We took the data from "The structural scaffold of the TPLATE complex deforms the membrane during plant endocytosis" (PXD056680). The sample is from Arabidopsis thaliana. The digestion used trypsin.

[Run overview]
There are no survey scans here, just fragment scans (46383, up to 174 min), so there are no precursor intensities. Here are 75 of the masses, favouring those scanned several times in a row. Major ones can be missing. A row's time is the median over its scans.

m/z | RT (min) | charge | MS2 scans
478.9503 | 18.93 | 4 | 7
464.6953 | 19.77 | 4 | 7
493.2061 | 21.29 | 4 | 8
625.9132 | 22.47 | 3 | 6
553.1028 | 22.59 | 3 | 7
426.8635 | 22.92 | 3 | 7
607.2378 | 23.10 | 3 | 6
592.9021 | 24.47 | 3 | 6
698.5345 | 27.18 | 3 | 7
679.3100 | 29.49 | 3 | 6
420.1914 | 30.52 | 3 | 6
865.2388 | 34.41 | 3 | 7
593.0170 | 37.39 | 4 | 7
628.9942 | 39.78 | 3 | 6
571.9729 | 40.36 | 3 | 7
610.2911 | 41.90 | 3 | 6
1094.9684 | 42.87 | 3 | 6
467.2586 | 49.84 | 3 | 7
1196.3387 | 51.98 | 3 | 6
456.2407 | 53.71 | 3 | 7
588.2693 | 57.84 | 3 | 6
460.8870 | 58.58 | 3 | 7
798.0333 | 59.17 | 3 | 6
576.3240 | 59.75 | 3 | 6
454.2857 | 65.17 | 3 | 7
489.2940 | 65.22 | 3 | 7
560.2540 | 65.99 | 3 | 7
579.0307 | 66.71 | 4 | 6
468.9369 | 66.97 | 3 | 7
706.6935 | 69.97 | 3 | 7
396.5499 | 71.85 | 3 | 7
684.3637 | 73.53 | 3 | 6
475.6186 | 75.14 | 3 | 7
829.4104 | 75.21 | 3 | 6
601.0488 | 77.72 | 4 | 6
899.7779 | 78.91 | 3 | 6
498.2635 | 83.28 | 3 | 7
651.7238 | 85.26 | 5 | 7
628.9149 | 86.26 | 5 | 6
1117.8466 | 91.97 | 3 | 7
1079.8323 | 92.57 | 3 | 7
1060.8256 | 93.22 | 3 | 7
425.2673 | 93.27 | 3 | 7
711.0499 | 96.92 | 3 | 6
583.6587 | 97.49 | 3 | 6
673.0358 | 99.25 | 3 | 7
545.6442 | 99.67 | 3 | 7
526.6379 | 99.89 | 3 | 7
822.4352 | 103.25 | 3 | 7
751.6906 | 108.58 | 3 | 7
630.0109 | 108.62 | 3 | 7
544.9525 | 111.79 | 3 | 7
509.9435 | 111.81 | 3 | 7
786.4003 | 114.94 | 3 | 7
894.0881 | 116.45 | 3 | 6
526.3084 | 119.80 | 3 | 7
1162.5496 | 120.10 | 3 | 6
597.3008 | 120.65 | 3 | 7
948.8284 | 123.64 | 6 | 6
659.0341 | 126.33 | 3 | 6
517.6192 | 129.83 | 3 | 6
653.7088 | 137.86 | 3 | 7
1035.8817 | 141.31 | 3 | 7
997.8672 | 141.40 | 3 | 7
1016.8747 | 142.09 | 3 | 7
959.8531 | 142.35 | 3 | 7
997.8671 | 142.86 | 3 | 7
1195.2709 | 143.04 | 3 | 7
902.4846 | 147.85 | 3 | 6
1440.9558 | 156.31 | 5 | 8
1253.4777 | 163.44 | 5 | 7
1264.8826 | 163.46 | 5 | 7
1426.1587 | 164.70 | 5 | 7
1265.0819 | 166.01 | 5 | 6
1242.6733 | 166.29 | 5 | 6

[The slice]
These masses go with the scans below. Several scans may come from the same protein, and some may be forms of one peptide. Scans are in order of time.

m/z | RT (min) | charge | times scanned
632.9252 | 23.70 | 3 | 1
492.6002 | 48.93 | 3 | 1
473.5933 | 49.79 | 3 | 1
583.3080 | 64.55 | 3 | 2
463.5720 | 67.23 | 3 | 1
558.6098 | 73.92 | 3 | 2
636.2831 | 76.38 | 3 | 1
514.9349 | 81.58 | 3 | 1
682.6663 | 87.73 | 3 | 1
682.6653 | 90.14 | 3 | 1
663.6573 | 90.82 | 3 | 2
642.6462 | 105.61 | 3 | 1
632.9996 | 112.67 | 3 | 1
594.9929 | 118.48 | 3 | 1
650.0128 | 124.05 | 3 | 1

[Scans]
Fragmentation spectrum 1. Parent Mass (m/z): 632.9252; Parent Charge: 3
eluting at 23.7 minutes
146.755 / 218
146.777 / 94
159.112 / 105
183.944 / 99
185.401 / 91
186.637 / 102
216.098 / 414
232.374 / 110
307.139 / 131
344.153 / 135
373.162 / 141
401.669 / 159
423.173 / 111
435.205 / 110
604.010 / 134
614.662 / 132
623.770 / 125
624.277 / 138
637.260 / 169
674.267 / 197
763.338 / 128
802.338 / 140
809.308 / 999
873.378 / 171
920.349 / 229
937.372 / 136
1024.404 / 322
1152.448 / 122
Peaks accounted for: 307.139 y2, 435.205 y3, 637.260 y5, 809.308 y7, 937.372 y8, 1024.404 y9, 1152.448 y11, 216.098 b2, 344.153 b3, 674.267 b6, 802.338 b8, 873.378 b9, 920.349 y8-NH3
Proposed peptide: SQQSNEAGASQGDSDQC[Carbamidomethyl]K
Conf.: 99%

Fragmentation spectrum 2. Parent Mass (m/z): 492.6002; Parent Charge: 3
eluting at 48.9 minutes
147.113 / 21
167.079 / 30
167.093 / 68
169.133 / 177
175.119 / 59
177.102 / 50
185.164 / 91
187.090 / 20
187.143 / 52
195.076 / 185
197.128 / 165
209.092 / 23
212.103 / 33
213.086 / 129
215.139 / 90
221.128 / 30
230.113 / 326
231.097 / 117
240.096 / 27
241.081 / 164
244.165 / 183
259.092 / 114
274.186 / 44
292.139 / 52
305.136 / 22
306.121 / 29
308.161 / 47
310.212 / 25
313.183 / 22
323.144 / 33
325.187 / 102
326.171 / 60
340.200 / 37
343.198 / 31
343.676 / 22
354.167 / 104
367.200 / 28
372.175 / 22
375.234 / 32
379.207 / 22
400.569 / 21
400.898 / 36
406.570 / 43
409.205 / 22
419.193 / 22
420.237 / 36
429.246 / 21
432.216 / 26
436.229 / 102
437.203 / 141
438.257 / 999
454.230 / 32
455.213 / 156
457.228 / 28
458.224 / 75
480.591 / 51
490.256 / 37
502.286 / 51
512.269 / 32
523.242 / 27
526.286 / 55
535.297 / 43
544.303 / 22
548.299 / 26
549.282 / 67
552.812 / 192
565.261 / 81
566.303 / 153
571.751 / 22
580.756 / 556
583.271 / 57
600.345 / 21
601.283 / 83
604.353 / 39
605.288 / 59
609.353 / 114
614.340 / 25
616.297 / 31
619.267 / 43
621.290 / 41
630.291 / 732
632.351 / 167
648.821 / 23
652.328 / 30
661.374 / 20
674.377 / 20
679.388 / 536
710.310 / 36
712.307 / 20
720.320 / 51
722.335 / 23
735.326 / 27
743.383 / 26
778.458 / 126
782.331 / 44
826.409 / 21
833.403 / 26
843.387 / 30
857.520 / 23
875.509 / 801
Peaks accounted for: 147.113 y1, 244.165 y2, 566.303 y4, 679.388 y5, 340.200 y5++, 778.458 y6, 875.509 y7, 438.257 y7++, 502.286 y8++, 552.812 y9++, 609.353 y10++, 406.570 y10+++, 259.092 b2, 372.175 b3, 601.283 b5, 420.237 y3-H2O, 549.282 y4-NH3, 544.303 y9-NH3++, 600.345 y10-H2O++, 241.081 b2-H2O, 354.167 b3-H2O, 455.213 b4-H2O, 583.271 b5-H2O, 231.097 a2, 169.133 PV-CO internal, 187.143 LT-CO internal, 197.128 PV internal, 212.103 TQ-H2O internal, 215.139 LT internal, 230.113 TQ internal, 292.139 H[Carbamidomethyl]P internal, 310.212 PVL internal, 323.144 QH[Carbamidomethyl] internal, 325.187 QPV internal, 343.198 LTQ internal, 436.229 LQH[Carbamidomethyl] internal, 535.297 VLQH[Carbamidomethyl] internal, 632.351 PVLQH[Carbamidomethyl] internal
Proposed peptide: EELTQPVLQH[Carbamidomethyl]PK
Conf.: 75%

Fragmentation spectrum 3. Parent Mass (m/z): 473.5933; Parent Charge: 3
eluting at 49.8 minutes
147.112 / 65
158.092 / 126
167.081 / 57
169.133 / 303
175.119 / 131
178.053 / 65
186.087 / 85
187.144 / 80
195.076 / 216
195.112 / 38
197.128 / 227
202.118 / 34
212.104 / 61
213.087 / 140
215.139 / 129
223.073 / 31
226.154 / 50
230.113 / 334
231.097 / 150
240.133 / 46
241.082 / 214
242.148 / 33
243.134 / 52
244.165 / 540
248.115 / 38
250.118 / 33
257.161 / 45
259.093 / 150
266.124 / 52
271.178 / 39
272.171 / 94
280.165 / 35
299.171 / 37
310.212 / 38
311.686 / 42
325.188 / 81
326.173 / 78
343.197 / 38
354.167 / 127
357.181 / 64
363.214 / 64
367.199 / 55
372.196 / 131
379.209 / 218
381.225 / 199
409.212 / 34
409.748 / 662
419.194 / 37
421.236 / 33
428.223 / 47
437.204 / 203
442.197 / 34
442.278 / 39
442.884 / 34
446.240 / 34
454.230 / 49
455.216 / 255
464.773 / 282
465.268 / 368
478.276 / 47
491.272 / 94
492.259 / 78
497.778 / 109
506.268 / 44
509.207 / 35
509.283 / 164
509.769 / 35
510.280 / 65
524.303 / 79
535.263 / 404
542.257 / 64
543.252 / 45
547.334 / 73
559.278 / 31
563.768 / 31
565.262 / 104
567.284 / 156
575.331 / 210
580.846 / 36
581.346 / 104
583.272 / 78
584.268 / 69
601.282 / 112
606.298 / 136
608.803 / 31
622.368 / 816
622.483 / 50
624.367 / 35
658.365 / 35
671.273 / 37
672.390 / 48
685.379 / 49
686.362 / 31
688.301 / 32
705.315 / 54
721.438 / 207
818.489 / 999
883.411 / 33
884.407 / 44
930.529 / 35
Peaks accounted for: 147.112 y1, 244.165 y2, 381.225 y3, 509.283 y4, 622.368 y5, 311.686 y5++, 721.438 y6, 818.489 y7, 409.748 y7++, 524.303 y9++, 580.846 y10++, 259.093 b2, 601.282 b5, 226.154 y2-H2O, 363.214 y3-H2O, 491.272 y4-H2O, 492.259 y4-NH3, 465.268 y8-NH3++, 241.082 b2-H2O, 354.167 b3-H2O, 455.216 b4-H2O, 583.272 b5-H2O, 231.097 a2, 169.133 PV-CO internal, 187.144 LT-CO internal, 197.128 PV internal, 202.118 TQ-CO internal, 212.104 TQ-H2O internal, 215.139 LT internal, 230.113 TQ internal, 242.148 LQ internal, 243.134 EL internal, 266.124 QH internal, 310.212 PVL internal, 325.188 QPV internal, 343.197 LTQ internal, 379.209 LQH internal, 478.276 VLQH internal, 575.331 PVLQH internal
Proposed peptide: EELTQPVLQHPK
Conf.: 99%

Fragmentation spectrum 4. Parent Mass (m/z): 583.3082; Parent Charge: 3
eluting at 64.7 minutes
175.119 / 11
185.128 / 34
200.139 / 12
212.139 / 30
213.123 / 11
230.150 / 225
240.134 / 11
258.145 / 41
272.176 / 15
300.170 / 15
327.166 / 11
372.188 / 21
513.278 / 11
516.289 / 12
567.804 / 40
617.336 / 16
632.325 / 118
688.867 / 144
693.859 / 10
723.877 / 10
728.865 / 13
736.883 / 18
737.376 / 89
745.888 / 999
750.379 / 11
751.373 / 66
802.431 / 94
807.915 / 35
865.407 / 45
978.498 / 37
Peaks accounted for: 175.119 y1, 516.289 y4, 617.336 y5, 978.498 y8, 567.804 y9++, 632.325 y10++, 688.867 y11++, 745.888 y12++, 802.431 y13++, 258.145 b2, 372.188 b3, 736.883 y12-H2O++, 737.376 y12-NH3++, 240.134 b2-H2O, 230.150 a2, 513.278 NIER internal
Proposed peptide: [Carbamidomethyl]-SLNIERPTYTNLNR
Conf.: 85%

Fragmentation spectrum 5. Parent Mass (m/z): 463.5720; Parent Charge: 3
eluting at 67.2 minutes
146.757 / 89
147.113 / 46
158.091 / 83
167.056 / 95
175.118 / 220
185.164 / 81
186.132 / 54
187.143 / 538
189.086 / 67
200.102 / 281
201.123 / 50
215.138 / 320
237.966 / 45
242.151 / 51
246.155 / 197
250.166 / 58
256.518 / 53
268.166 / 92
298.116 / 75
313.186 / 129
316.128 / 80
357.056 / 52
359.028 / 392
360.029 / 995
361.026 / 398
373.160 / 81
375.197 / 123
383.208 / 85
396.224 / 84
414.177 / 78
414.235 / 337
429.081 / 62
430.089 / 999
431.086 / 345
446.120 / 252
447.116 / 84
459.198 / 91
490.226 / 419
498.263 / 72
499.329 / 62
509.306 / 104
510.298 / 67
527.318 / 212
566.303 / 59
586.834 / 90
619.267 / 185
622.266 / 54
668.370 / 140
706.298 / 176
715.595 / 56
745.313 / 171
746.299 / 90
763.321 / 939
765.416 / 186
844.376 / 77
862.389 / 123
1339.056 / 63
Peaks accounted for: 175.118 y1, 246.155 y2, 375.197 y3, 490.226 y4, 619.267 y5, 706.298 y6, 763.321 y7, 862.389 y8, 215.138 b2, 414.235 b4, 527.318 b5, 158.091 y1-NH3, 745.313 y7-H2O, 746.299 y7-NH3, 373.160 y7-H2O++, 844.376 y8-H2O, 268.166 b3-H2O, 396.224 b4-H2O, 509.306 b5-H2O, 187.143 a2, 200.102 AQ internal, 242.151 QI internal, 313.186 LAQ internal
Proposed peptide: TLAQIVGSEDEAR
Conf.: 99%

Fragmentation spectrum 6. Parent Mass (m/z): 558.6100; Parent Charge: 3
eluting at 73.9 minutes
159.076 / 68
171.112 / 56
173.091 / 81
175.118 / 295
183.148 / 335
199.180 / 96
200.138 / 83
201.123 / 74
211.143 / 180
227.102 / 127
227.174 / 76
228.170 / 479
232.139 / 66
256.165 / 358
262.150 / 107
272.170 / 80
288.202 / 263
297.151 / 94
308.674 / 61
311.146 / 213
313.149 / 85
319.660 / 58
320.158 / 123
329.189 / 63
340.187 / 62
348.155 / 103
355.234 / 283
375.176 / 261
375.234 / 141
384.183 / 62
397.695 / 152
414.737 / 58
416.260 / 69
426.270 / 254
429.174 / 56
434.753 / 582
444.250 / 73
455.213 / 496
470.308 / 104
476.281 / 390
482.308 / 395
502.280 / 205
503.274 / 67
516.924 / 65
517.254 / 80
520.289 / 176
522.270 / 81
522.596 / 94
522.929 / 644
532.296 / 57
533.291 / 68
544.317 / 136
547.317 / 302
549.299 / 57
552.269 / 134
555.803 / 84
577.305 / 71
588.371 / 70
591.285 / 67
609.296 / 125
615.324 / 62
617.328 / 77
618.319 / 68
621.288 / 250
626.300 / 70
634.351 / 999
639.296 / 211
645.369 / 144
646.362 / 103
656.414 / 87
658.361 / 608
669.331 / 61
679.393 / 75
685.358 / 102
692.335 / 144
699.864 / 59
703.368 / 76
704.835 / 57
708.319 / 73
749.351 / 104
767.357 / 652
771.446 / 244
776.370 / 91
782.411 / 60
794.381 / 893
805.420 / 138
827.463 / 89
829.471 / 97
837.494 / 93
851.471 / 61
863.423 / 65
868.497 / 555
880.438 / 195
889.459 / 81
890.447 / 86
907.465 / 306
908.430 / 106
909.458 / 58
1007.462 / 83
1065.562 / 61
Peaks accounted for: 175.118 y1, 262.150 y2, 375.234 y3, 476.281 y4, 547.317 y5, 634.351 y6, 794.381 y7, 397.695 y7++, 907.465 y8, 211.143 b2, 340.187 b3, 455.213 b4, 552.269 b5, 639.296 b6, 767.357 b7, 880.438 b8, 617.328 y6-NH3, 308.674 y6-H2O++, 776.370 y7-H2O, 889.459 y8-H2O, 890.447 y8-NH3, 621.288 b6-H2O, 749.351 b7-H2O, 183.148 a2, 313.149 PSQ internal
Proposed peptide: PLEDPSQLC[Carbamidomethyl]SATLSR
Conf.: 99%

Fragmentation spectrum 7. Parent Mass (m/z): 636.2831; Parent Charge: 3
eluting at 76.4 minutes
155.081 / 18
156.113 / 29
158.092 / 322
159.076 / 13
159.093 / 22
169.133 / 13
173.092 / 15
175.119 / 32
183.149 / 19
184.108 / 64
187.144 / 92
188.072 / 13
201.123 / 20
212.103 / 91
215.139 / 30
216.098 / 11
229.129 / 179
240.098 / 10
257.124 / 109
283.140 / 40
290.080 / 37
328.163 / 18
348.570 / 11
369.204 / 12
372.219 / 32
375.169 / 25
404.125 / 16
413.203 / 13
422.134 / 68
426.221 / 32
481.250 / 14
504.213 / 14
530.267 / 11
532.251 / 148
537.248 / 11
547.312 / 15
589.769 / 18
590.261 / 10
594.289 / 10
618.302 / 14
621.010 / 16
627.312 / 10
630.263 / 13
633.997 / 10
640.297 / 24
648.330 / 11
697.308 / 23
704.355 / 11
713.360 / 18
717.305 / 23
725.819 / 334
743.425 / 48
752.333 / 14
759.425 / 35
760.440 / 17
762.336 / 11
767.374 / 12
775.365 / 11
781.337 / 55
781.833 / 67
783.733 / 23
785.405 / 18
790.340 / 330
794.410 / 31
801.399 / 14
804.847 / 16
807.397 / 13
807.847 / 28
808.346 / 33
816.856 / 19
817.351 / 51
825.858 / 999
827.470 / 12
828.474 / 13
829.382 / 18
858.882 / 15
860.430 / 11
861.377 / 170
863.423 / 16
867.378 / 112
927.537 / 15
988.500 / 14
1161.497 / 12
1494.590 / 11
Peaks accounted for: nothing assigned
Proposed peptide: unknown

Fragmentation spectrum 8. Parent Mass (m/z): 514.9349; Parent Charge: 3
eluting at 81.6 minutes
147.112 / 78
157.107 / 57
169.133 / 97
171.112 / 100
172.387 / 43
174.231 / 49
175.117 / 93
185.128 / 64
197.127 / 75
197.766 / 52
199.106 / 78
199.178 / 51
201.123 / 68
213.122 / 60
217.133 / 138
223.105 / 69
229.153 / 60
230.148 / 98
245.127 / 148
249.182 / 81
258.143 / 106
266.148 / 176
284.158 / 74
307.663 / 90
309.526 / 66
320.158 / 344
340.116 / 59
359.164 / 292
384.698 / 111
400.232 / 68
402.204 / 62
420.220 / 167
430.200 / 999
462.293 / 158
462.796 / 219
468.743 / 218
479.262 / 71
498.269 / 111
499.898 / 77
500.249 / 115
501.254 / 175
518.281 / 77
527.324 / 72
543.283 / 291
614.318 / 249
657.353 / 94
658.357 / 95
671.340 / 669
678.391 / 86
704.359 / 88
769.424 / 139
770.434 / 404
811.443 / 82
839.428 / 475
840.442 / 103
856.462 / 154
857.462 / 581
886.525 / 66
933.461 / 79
Peaks accounted for: 223.105 y2, 320.158 y3, 704.359 y7, 359.164 b3, 430.200 b4, 543.283 b5, 614.318 b6, 307.663 b6++, 671.340 b7, 384.698 b8++, 839.428 b9, 420.220 b9++, 468.743 b10++, 518.281 b11++, 402.204 a4, 169.133 PV-CO internal, 171.112 TP-CO internal, 185.128 AL internal, 197.127 PV internal, 199.106 TP internal, 217.133 PF-CO internal, 245.127 PF internal, 266.148 PAP internal, 284.158 PVS internal
Proposed peptide: RSDALAGPAPVSTPFG
Conf.: 99%

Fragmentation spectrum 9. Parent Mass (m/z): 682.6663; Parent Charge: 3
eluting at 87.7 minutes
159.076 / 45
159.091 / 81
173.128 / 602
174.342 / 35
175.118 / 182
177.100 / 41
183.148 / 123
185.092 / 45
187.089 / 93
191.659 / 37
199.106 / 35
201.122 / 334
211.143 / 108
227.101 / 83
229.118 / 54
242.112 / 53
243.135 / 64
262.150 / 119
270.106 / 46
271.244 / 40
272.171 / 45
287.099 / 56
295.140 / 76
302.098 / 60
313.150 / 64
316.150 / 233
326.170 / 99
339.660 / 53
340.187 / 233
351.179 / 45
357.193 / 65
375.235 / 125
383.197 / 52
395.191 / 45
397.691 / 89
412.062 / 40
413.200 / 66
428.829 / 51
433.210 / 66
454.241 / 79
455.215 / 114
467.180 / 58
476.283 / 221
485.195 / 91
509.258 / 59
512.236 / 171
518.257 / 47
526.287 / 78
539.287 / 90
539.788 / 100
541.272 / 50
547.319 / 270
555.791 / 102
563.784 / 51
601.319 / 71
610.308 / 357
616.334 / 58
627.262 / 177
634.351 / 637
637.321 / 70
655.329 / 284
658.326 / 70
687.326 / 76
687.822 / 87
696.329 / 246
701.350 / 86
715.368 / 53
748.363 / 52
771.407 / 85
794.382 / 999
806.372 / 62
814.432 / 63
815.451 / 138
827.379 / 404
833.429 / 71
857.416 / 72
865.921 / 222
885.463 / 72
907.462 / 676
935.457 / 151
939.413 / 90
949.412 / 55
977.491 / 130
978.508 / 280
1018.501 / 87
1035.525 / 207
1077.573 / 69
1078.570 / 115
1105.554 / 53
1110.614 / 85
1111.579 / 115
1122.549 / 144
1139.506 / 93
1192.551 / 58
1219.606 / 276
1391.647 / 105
Against scan 6, the neutral mass is about 372.17 Da heavier. Shared peaks include that scan's y2, y3, y4, y5, y6, y7, y7++ and y8. Moved by the same mass: scan 6's b4 to 827.379 (b7 here), b7 to 1139.506 (b10 here).
Peaks accounted for: 175.118 y1, 262.150 y2, 375.235 y3, 476.283 y4, 547.319 y5, 634.351 y6, 794.382 y7, 397.691 y7++, 907.462 y8, 454.241 y8++, 1035.525 y9, 518.257 y9++, 1122.549 y10, 1219.606 y11, 610.308 y11++, 1391.647 y12, 696.329 y12++, 865.921 y15++, 201.122 b2, 316.150 b3, 413.200 b4, 526.287 b5, 655.329 b6, 827.379 b7, 1139.506 b10, 616.334 y6-H2O, 1018.501 y9-NH3, 509.258 y9-H2O++, 687.326 y12-H2O++, 687.822 y12-NH3++, 857.416 y15-NH3++, 395.191 b4-H2O, 637.321 b6-H2O, 173.128 a2, 159.076 SA internal, 183.148 PL-CO internal, 185.092 PS internal, 211.143 PL internal, 229.118 ID internal, 242.112 D[Carbamidomethyl]P-CO internal, 243.135 LE internal, 270.106 D[Carbamidomethyl]P internal, 295.140 PSQ-H2O internal, 302.098 ED[Carbamidomethyl] internal, 313.150 PSQ internal, 326.170 IDP internal, 340.187 PLE internal, 455.215 DPLE internal, 485.195 D[Carbamidomethyl]PSQ internal, 512.236 PLED[Carbamidomethyl] internal
Proposed peptide: SIDPLED[Carbamidomethyl]PSQLC[Carbamidomethyl]SATLSR
Conf.: 90%

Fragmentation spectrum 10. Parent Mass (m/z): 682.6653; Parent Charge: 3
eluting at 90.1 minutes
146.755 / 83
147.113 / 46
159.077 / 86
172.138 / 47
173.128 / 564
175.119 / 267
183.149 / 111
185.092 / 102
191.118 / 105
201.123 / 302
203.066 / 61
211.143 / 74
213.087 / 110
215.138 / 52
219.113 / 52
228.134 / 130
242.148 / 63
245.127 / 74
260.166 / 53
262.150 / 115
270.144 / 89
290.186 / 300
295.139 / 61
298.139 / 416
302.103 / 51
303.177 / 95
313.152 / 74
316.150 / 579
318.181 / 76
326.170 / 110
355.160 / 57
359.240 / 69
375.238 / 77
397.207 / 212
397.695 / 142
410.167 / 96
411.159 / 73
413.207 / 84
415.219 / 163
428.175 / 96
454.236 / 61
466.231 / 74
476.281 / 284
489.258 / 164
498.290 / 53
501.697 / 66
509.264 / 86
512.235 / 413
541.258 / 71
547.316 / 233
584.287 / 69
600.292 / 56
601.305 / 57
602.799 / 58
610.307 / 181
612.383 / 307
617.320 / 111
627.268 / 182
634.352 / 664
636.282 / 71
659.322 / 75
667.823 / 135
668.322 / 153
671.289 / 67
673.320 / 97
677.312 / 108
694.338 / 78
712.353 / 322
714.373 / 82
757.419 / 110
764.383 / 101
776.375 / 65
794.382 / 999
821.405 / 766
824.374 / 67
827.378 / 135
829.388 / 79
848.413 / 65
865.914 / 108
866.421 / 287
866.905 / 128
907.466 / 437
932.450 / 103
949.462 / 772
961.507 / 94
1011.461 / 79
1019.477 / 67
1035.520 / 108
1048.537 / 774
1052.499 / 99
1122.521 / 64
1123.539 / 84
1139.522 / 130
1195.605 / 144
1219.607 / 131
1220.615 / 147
The same precursor as scan 9, but 2 min later. A modification may sit on another residue here, which would move the fragments between the two sites. The peaks in common include that scan's y7, y7++, y8, y8++, y9, y11, y11++ and y15++.
Peaks accounted for: 175.119 y1, 262.150 y2, 375.238 y3, 476.281 y4, 547.316 y5, 634.352 y6, 794.382 y7, 397.695 y7++, 907.466 y8, 454.236 y8++, 1035.520 y9, 1219.607 y11, 610.307 y11++, 667.823 y12++, 865.914 y15++, 201.123 b2, 316.150 b3, 413.207 b4, 712.353 b6, 827.378 b7, 1011.461 b9, 1139.522 b10, 245.127 y2-NH3, 617.320 y6-NH3, 776.375 y7-H2O, 509.264 y9-H2O++, 601.305 y11-H2O++, 298.139 b3-H2O, 694.338 b6-H2O, 173.128 a2, 159.077 SA internal, 183.149 PL-CO internal, 185.092 PS internal, 211.143 PL internal, 213.087 DP internal, 215.138 TL internal, 242.148 QL internal, 295.139 PSQ-H2O internal, 313.152 PSQ internal, 326.170 IDP internal, 397.207 PLE[Carbamidomethyl] internal, 428.175 DPSQ internal, 512.235 DPLE[Carbamidomethyl] internal, 668.322 y12++ M+1, 1220.615 y11 M+1
Proposed peptide: SIDPLE[Carbamidomethyl]DPSQLC[Carbamidomethyl]SATLSR
Conf.: 75%

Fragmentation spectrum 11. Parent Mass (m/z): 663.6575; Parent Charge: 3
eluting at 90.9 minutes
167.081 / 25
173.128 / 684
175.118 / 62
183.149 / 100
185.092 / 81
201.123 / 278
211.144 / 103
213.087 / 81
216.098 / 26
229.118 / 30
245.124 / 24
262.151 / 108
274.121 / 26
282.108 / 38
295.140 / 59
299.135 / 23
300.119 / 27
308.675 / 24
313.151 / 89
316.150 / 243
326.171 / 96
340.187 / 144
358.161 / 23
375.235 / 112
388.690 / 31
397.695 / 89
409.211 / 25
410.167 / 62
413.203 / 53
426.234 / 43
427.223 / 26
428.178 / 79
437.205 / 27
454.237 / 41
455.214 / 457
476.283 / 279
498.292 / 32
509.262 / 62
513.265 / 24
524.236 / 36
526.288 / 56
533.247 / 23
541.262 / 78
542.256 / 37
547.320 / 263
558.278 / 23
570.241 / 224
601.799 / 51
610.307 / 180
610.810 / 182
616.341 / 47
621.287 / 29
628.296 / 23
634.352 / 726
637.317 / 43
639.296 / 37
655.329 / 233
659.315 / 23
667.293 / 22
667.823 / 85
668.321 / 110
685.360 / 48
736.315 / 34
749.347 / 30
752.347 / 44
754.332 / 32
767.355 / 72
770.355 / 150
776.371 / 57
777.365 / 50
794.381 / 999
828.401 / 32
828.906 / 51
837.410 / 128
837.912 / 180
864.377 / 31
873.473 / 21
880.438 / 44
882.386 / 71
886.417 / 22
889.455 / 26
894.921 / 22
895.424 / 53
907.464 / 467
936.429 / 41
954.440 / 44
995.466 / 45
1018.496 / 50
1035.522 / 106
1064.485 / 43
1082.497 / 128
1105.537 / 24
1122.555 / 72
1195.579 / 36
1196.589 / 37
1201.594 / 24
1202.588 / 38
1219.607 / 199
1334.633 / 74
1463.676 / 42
Relative to scan 9, this peptide measures about 57.03 Da lighter. The peaks in common include that scan's y7, y7++, y8, y8++, y9, y10, y11 and y11++. Shifted by that mass, divided by the ion's charge: scan 9's b7 to 770.355, b10 to 1082.497, y12 to 1334.633, y12++ to 667.823, y15++ to 837.410.
Peaks accounted for: 175.118 y1, 262.151 y2, 375.235 y3, 476.283 y4, 547.320 y5, 634.352 y6, 794.381 y7, 397.695 y7++, 907.464 y8, 454.237 y8++, 1035.522 y9, 1122.555 y10, 1219.607 y11, 610.307 y11++, 1334.633 y12, 667.823 y12++, 1463.676 y13, 837.410 y15++, 894.921 y16++, 201.123 b2, 316.150 b3, 413.203 b4, 526.288 b5, 655.329 b6, 770.355 b7, 954.440 b9, 1082.497 b10, 1195.579 b11, 245.124 y2-NH3, 616.341 y6-H2O, 308.675 y6-H2O++, 776.371 y7-H2O, 388.690 y7-H2O++, 889.455 y8-H2O, 1018.496 y9-NH3, 509.262 y9-H2O++, 1105.537 y10-NH3, 1201.594 y11-H2O, 1202.588 y11-NH3, 601.799 y11-NH3++, 828.401 y15-H2O++, 886.417 y16-NH3++, 637.317 b6-H2O, 752.347 b7-H2O, 936.429 b9-H2O, 1064.485 b10-H2O, 173.128 a2, 498.292 a5, 167.081 PS-H2O internal, 183.149 PL-CO internal, 185.092 PS internal, 211.144 PL internal, 213.087 DP internal, 216.098 SQ internal, 229.118 ID internal, 274.121 LC[Carbamidomethyl] internal, 282.108 DPS-H2O internal, 295.140 PSQ-H2O internal, 300.119 DPS internal, 313.151 PSQ internal, 326.171 IDP internal, 340.187 PLE internal, 358.161 LED internal, 426.234 PSQL internal, 428.178 DPSQ internal, 455.214 DPLE internal, 639.296 PLEDPS internal, 610.810 y11++ M+1, 668.321 y12++ M+1, 828.906 y15-H2O++ M+1, 837.912 y15++ M+1, 1196.589 b11 M+1
Proposed peptide: SIDPLEDPSQLC[Carbamidomethyl]SATLSR
Conf.: 99%

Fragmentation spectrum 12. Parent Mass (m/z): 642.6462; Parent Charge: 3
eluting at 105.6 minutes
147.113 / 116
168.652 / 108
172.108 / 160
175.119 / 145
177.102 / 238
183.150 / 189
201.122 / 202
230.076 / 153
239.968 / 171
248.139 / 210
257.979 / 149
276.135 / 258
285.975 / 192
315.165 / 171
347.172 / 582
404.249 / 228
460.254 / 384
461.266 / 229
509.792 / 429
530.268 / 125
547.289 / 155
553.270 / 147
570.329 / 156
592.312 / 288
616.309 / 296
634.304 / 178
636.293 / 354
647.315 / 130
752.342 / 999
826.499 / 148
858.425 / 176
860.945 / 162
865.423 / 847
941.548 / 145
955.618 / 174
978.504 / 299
Peaks accounted for: 147.113 y1, 404.249 y4, 592.312 y6, 752.342 y7, 865.423 y8, 978.504 y9, 276.135 b2, 347.172 b3, 460.254 b4, 547.289 b5, 616.309 b6-H2O, 177.102 a1, 248.139 a2, 201.122 LS internal
Proposed peptide: [Carbamidomethyl]-FAALSSPGC[Carbamidomethyl]IIC[Carbamidomethyl]GMGSIK
Conf.: 75%

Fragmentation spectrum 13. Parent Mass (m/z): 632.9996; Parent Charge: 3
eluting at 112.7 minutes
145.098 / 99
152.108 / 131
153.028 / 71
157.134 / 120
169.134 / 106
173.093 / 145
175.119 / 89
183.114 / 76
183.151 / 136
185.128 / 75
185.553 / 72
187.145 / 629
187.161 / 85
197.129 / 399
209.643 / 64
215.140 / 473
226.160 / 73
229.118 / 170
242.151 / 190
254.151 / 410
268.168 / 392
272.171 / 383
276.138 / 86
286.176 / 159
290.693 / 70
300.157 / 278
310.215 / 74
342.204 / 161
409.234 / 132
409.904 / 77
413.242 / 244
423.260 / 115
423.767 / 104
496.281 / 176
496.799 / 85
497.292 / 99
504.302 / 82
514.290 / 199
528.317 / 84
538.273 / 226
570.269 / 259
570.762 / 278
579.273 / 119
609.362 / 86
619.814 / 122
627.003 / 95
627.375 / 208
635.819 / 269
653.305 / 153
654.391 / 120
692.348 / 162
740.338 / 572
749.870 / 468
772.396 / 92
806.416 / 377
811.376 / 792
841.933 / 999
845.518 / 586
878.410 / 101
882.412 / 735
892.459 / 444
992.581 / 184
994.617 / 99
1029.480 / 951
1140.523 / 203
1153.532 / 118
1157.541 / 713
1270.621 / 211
Peaks accounted for: 175.119 y1, 272.171 y2, 409.234 y3, 538.273 y4, 653.305 y5, 740.338 y6, 811.376 y7, 882.412 y8, 1029.480 y9, 1157.541 y10, 579.273 y10++, 1270.621 y11, 635.819 y11++, 749.870 y13++, 806.416 y14++, 841.933 y15++, 892.459 y16++, 215.140 b2, 286.176 b3, 514.290 b5, 627.375 b6, 1140.523 y10-NH3, 570.269 y10-H2O++, 570.762 y10-NH3++, 197.129 b2-H2O, 268.168 b3-H2O, 496.281 b5-H2O, 609.362 b6-H2O, 187.145 a2, 627.003 prec-H2O+++, 145.098 TA-CO internal, 157.134 AL-CO internal, 173.093 TA internal, 185.128 AL internal, 229.118 LD internal, 242.151 IQ internal, 276.138 QF internal, 300.157 ALD internal, 342.204 LDL internal, 413.242 ALDL internal
Proposed peptide: LTALDLIQFAASDEHPR
Conf.: 99%

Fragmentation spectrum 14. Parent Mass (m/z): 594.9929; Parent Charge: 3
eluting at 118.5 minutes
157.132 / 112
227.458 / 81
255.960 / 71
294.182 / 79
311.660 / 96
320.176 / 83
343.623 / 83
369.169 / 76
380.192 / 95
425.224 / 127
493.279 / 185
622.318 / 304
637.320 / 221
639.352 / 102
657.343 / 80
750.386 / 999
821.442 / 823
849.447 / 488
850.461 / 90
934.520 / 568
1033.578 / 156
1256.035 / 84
Peaks accounted for: 294.182 y2, 637.320 y5, 821.442 y7, 934.520 y8, 380.192 b3, 493.279 b4, 622.318 b5, 311.660 b5++, 750.386 b6, 849.447 b7, 425.224 b7++, 1033.578 b9
Proposed peptide: HEIIEQVLAIEDVFK
Conf.: 99%

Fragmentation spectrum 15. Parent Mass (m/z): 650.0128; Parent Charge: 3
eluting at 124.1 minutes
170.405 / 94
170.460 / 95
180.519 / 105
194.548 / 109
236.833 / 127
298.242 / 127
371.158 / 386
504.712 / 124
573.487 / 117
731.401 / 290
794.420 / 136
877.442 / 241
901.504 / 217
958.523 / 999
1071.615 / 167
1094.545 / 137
Peaks accounted for: 731.401 y6, 901.504 y8, 958.523 y9, 1071.615 y10, 877.442 b8
Proposed peptide: VADVLSEYLGGLNEDLIK
Conf.: 60%

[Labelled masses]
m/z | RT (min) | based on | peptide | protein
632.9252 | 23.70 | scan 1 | SQQSNEAGASQGDSDQC[Carbamidomethyl]K | POQ
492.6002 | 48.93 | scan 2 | EELTQPVLQH[Carbamidomethyl]PK (uncertain) | POQ, if the peptide is right
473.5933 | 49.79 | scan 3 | EELTQPVLQHPK | POQ
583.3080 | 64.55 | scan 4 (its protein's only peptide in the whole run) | [Carbamidomethyl]-SLNIERPTYTNLNR | TUBA6 (rests on one peptide)
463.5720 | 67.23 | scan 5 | TLAQIVGSEDEAR | MORF8
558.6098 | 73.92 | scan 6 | PLEDPSQLC[Carbamidomethyl]SATLSR | Transducin/WD40 repeat-like superfamily protein (A0A654FHP1)
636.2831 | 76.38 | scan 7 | unknown | -
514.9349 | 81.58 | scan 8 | RSDALAGPAPVSTPFG | Transducin/WD40 repeat-like superfamily protein (A0A654FHP1)
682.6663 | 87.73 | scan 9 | SIDPLED[Carbamidomethyl]PSQLC[Carbamidomethyl]SATLSR | Transducin/WD40 repeat-like superfamily protein (A0A654FHP1)
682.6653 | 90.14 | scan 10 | SIDPLE[Carbamidomethyl]DPSQLC[Carbamidomethyl]SATLSR (uncertain) | Transducin/WD40 repeat-like superfamily protein (A0A654FHP1), if the peptide is right
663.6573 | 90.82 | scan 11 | SIDPLEDPSQLC[Carbamidomethyl]SATLSR | Transducin/WD40 repeat-like superfamily protein (A0A654FHP1)
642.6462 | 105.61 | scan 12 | [Carbamidomethyl]-FAALSSPGC[Carbamidomethyl]IIC[Carbamidomethyl]GMGSIK (uncertain) | Transducin/WD40 repeat-like superfamily protein (A0A654FHP1), if the peptide is right
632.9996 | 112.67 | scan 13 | LTALDLIQFAASDEHPR | BRR2C
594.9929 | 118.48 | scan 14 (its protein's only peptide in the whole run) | HEIIEQVLAIEDVFK | Radical SAM superfamily protein (F4IVY6) (rests on one peptide)
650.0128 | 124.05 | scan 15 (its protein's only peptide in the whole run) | VADVLSEYLGGLNEDLIK (uncertain) | AP3M, if the peptide is right (rests on one peptide)

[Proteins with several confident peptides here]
- Scans 1 and 3: 2 peptides of Protein PAL OF QUIRKY (POQ, Q9LF06). These scans cover residues 140-157 and 176-187 of its 476 residues. Scan 2 may belong here too.
- Scans 6, 8, 9 and 11: 3 peptides of Transducin/WD40 repeat-like superfamily protein (AN1_LOCUS15418, A0A654FHP1). These scans cover residues 1518-1535 and 1569-1584 of its 1584 residues. Scans 10 and 12 may belong here too.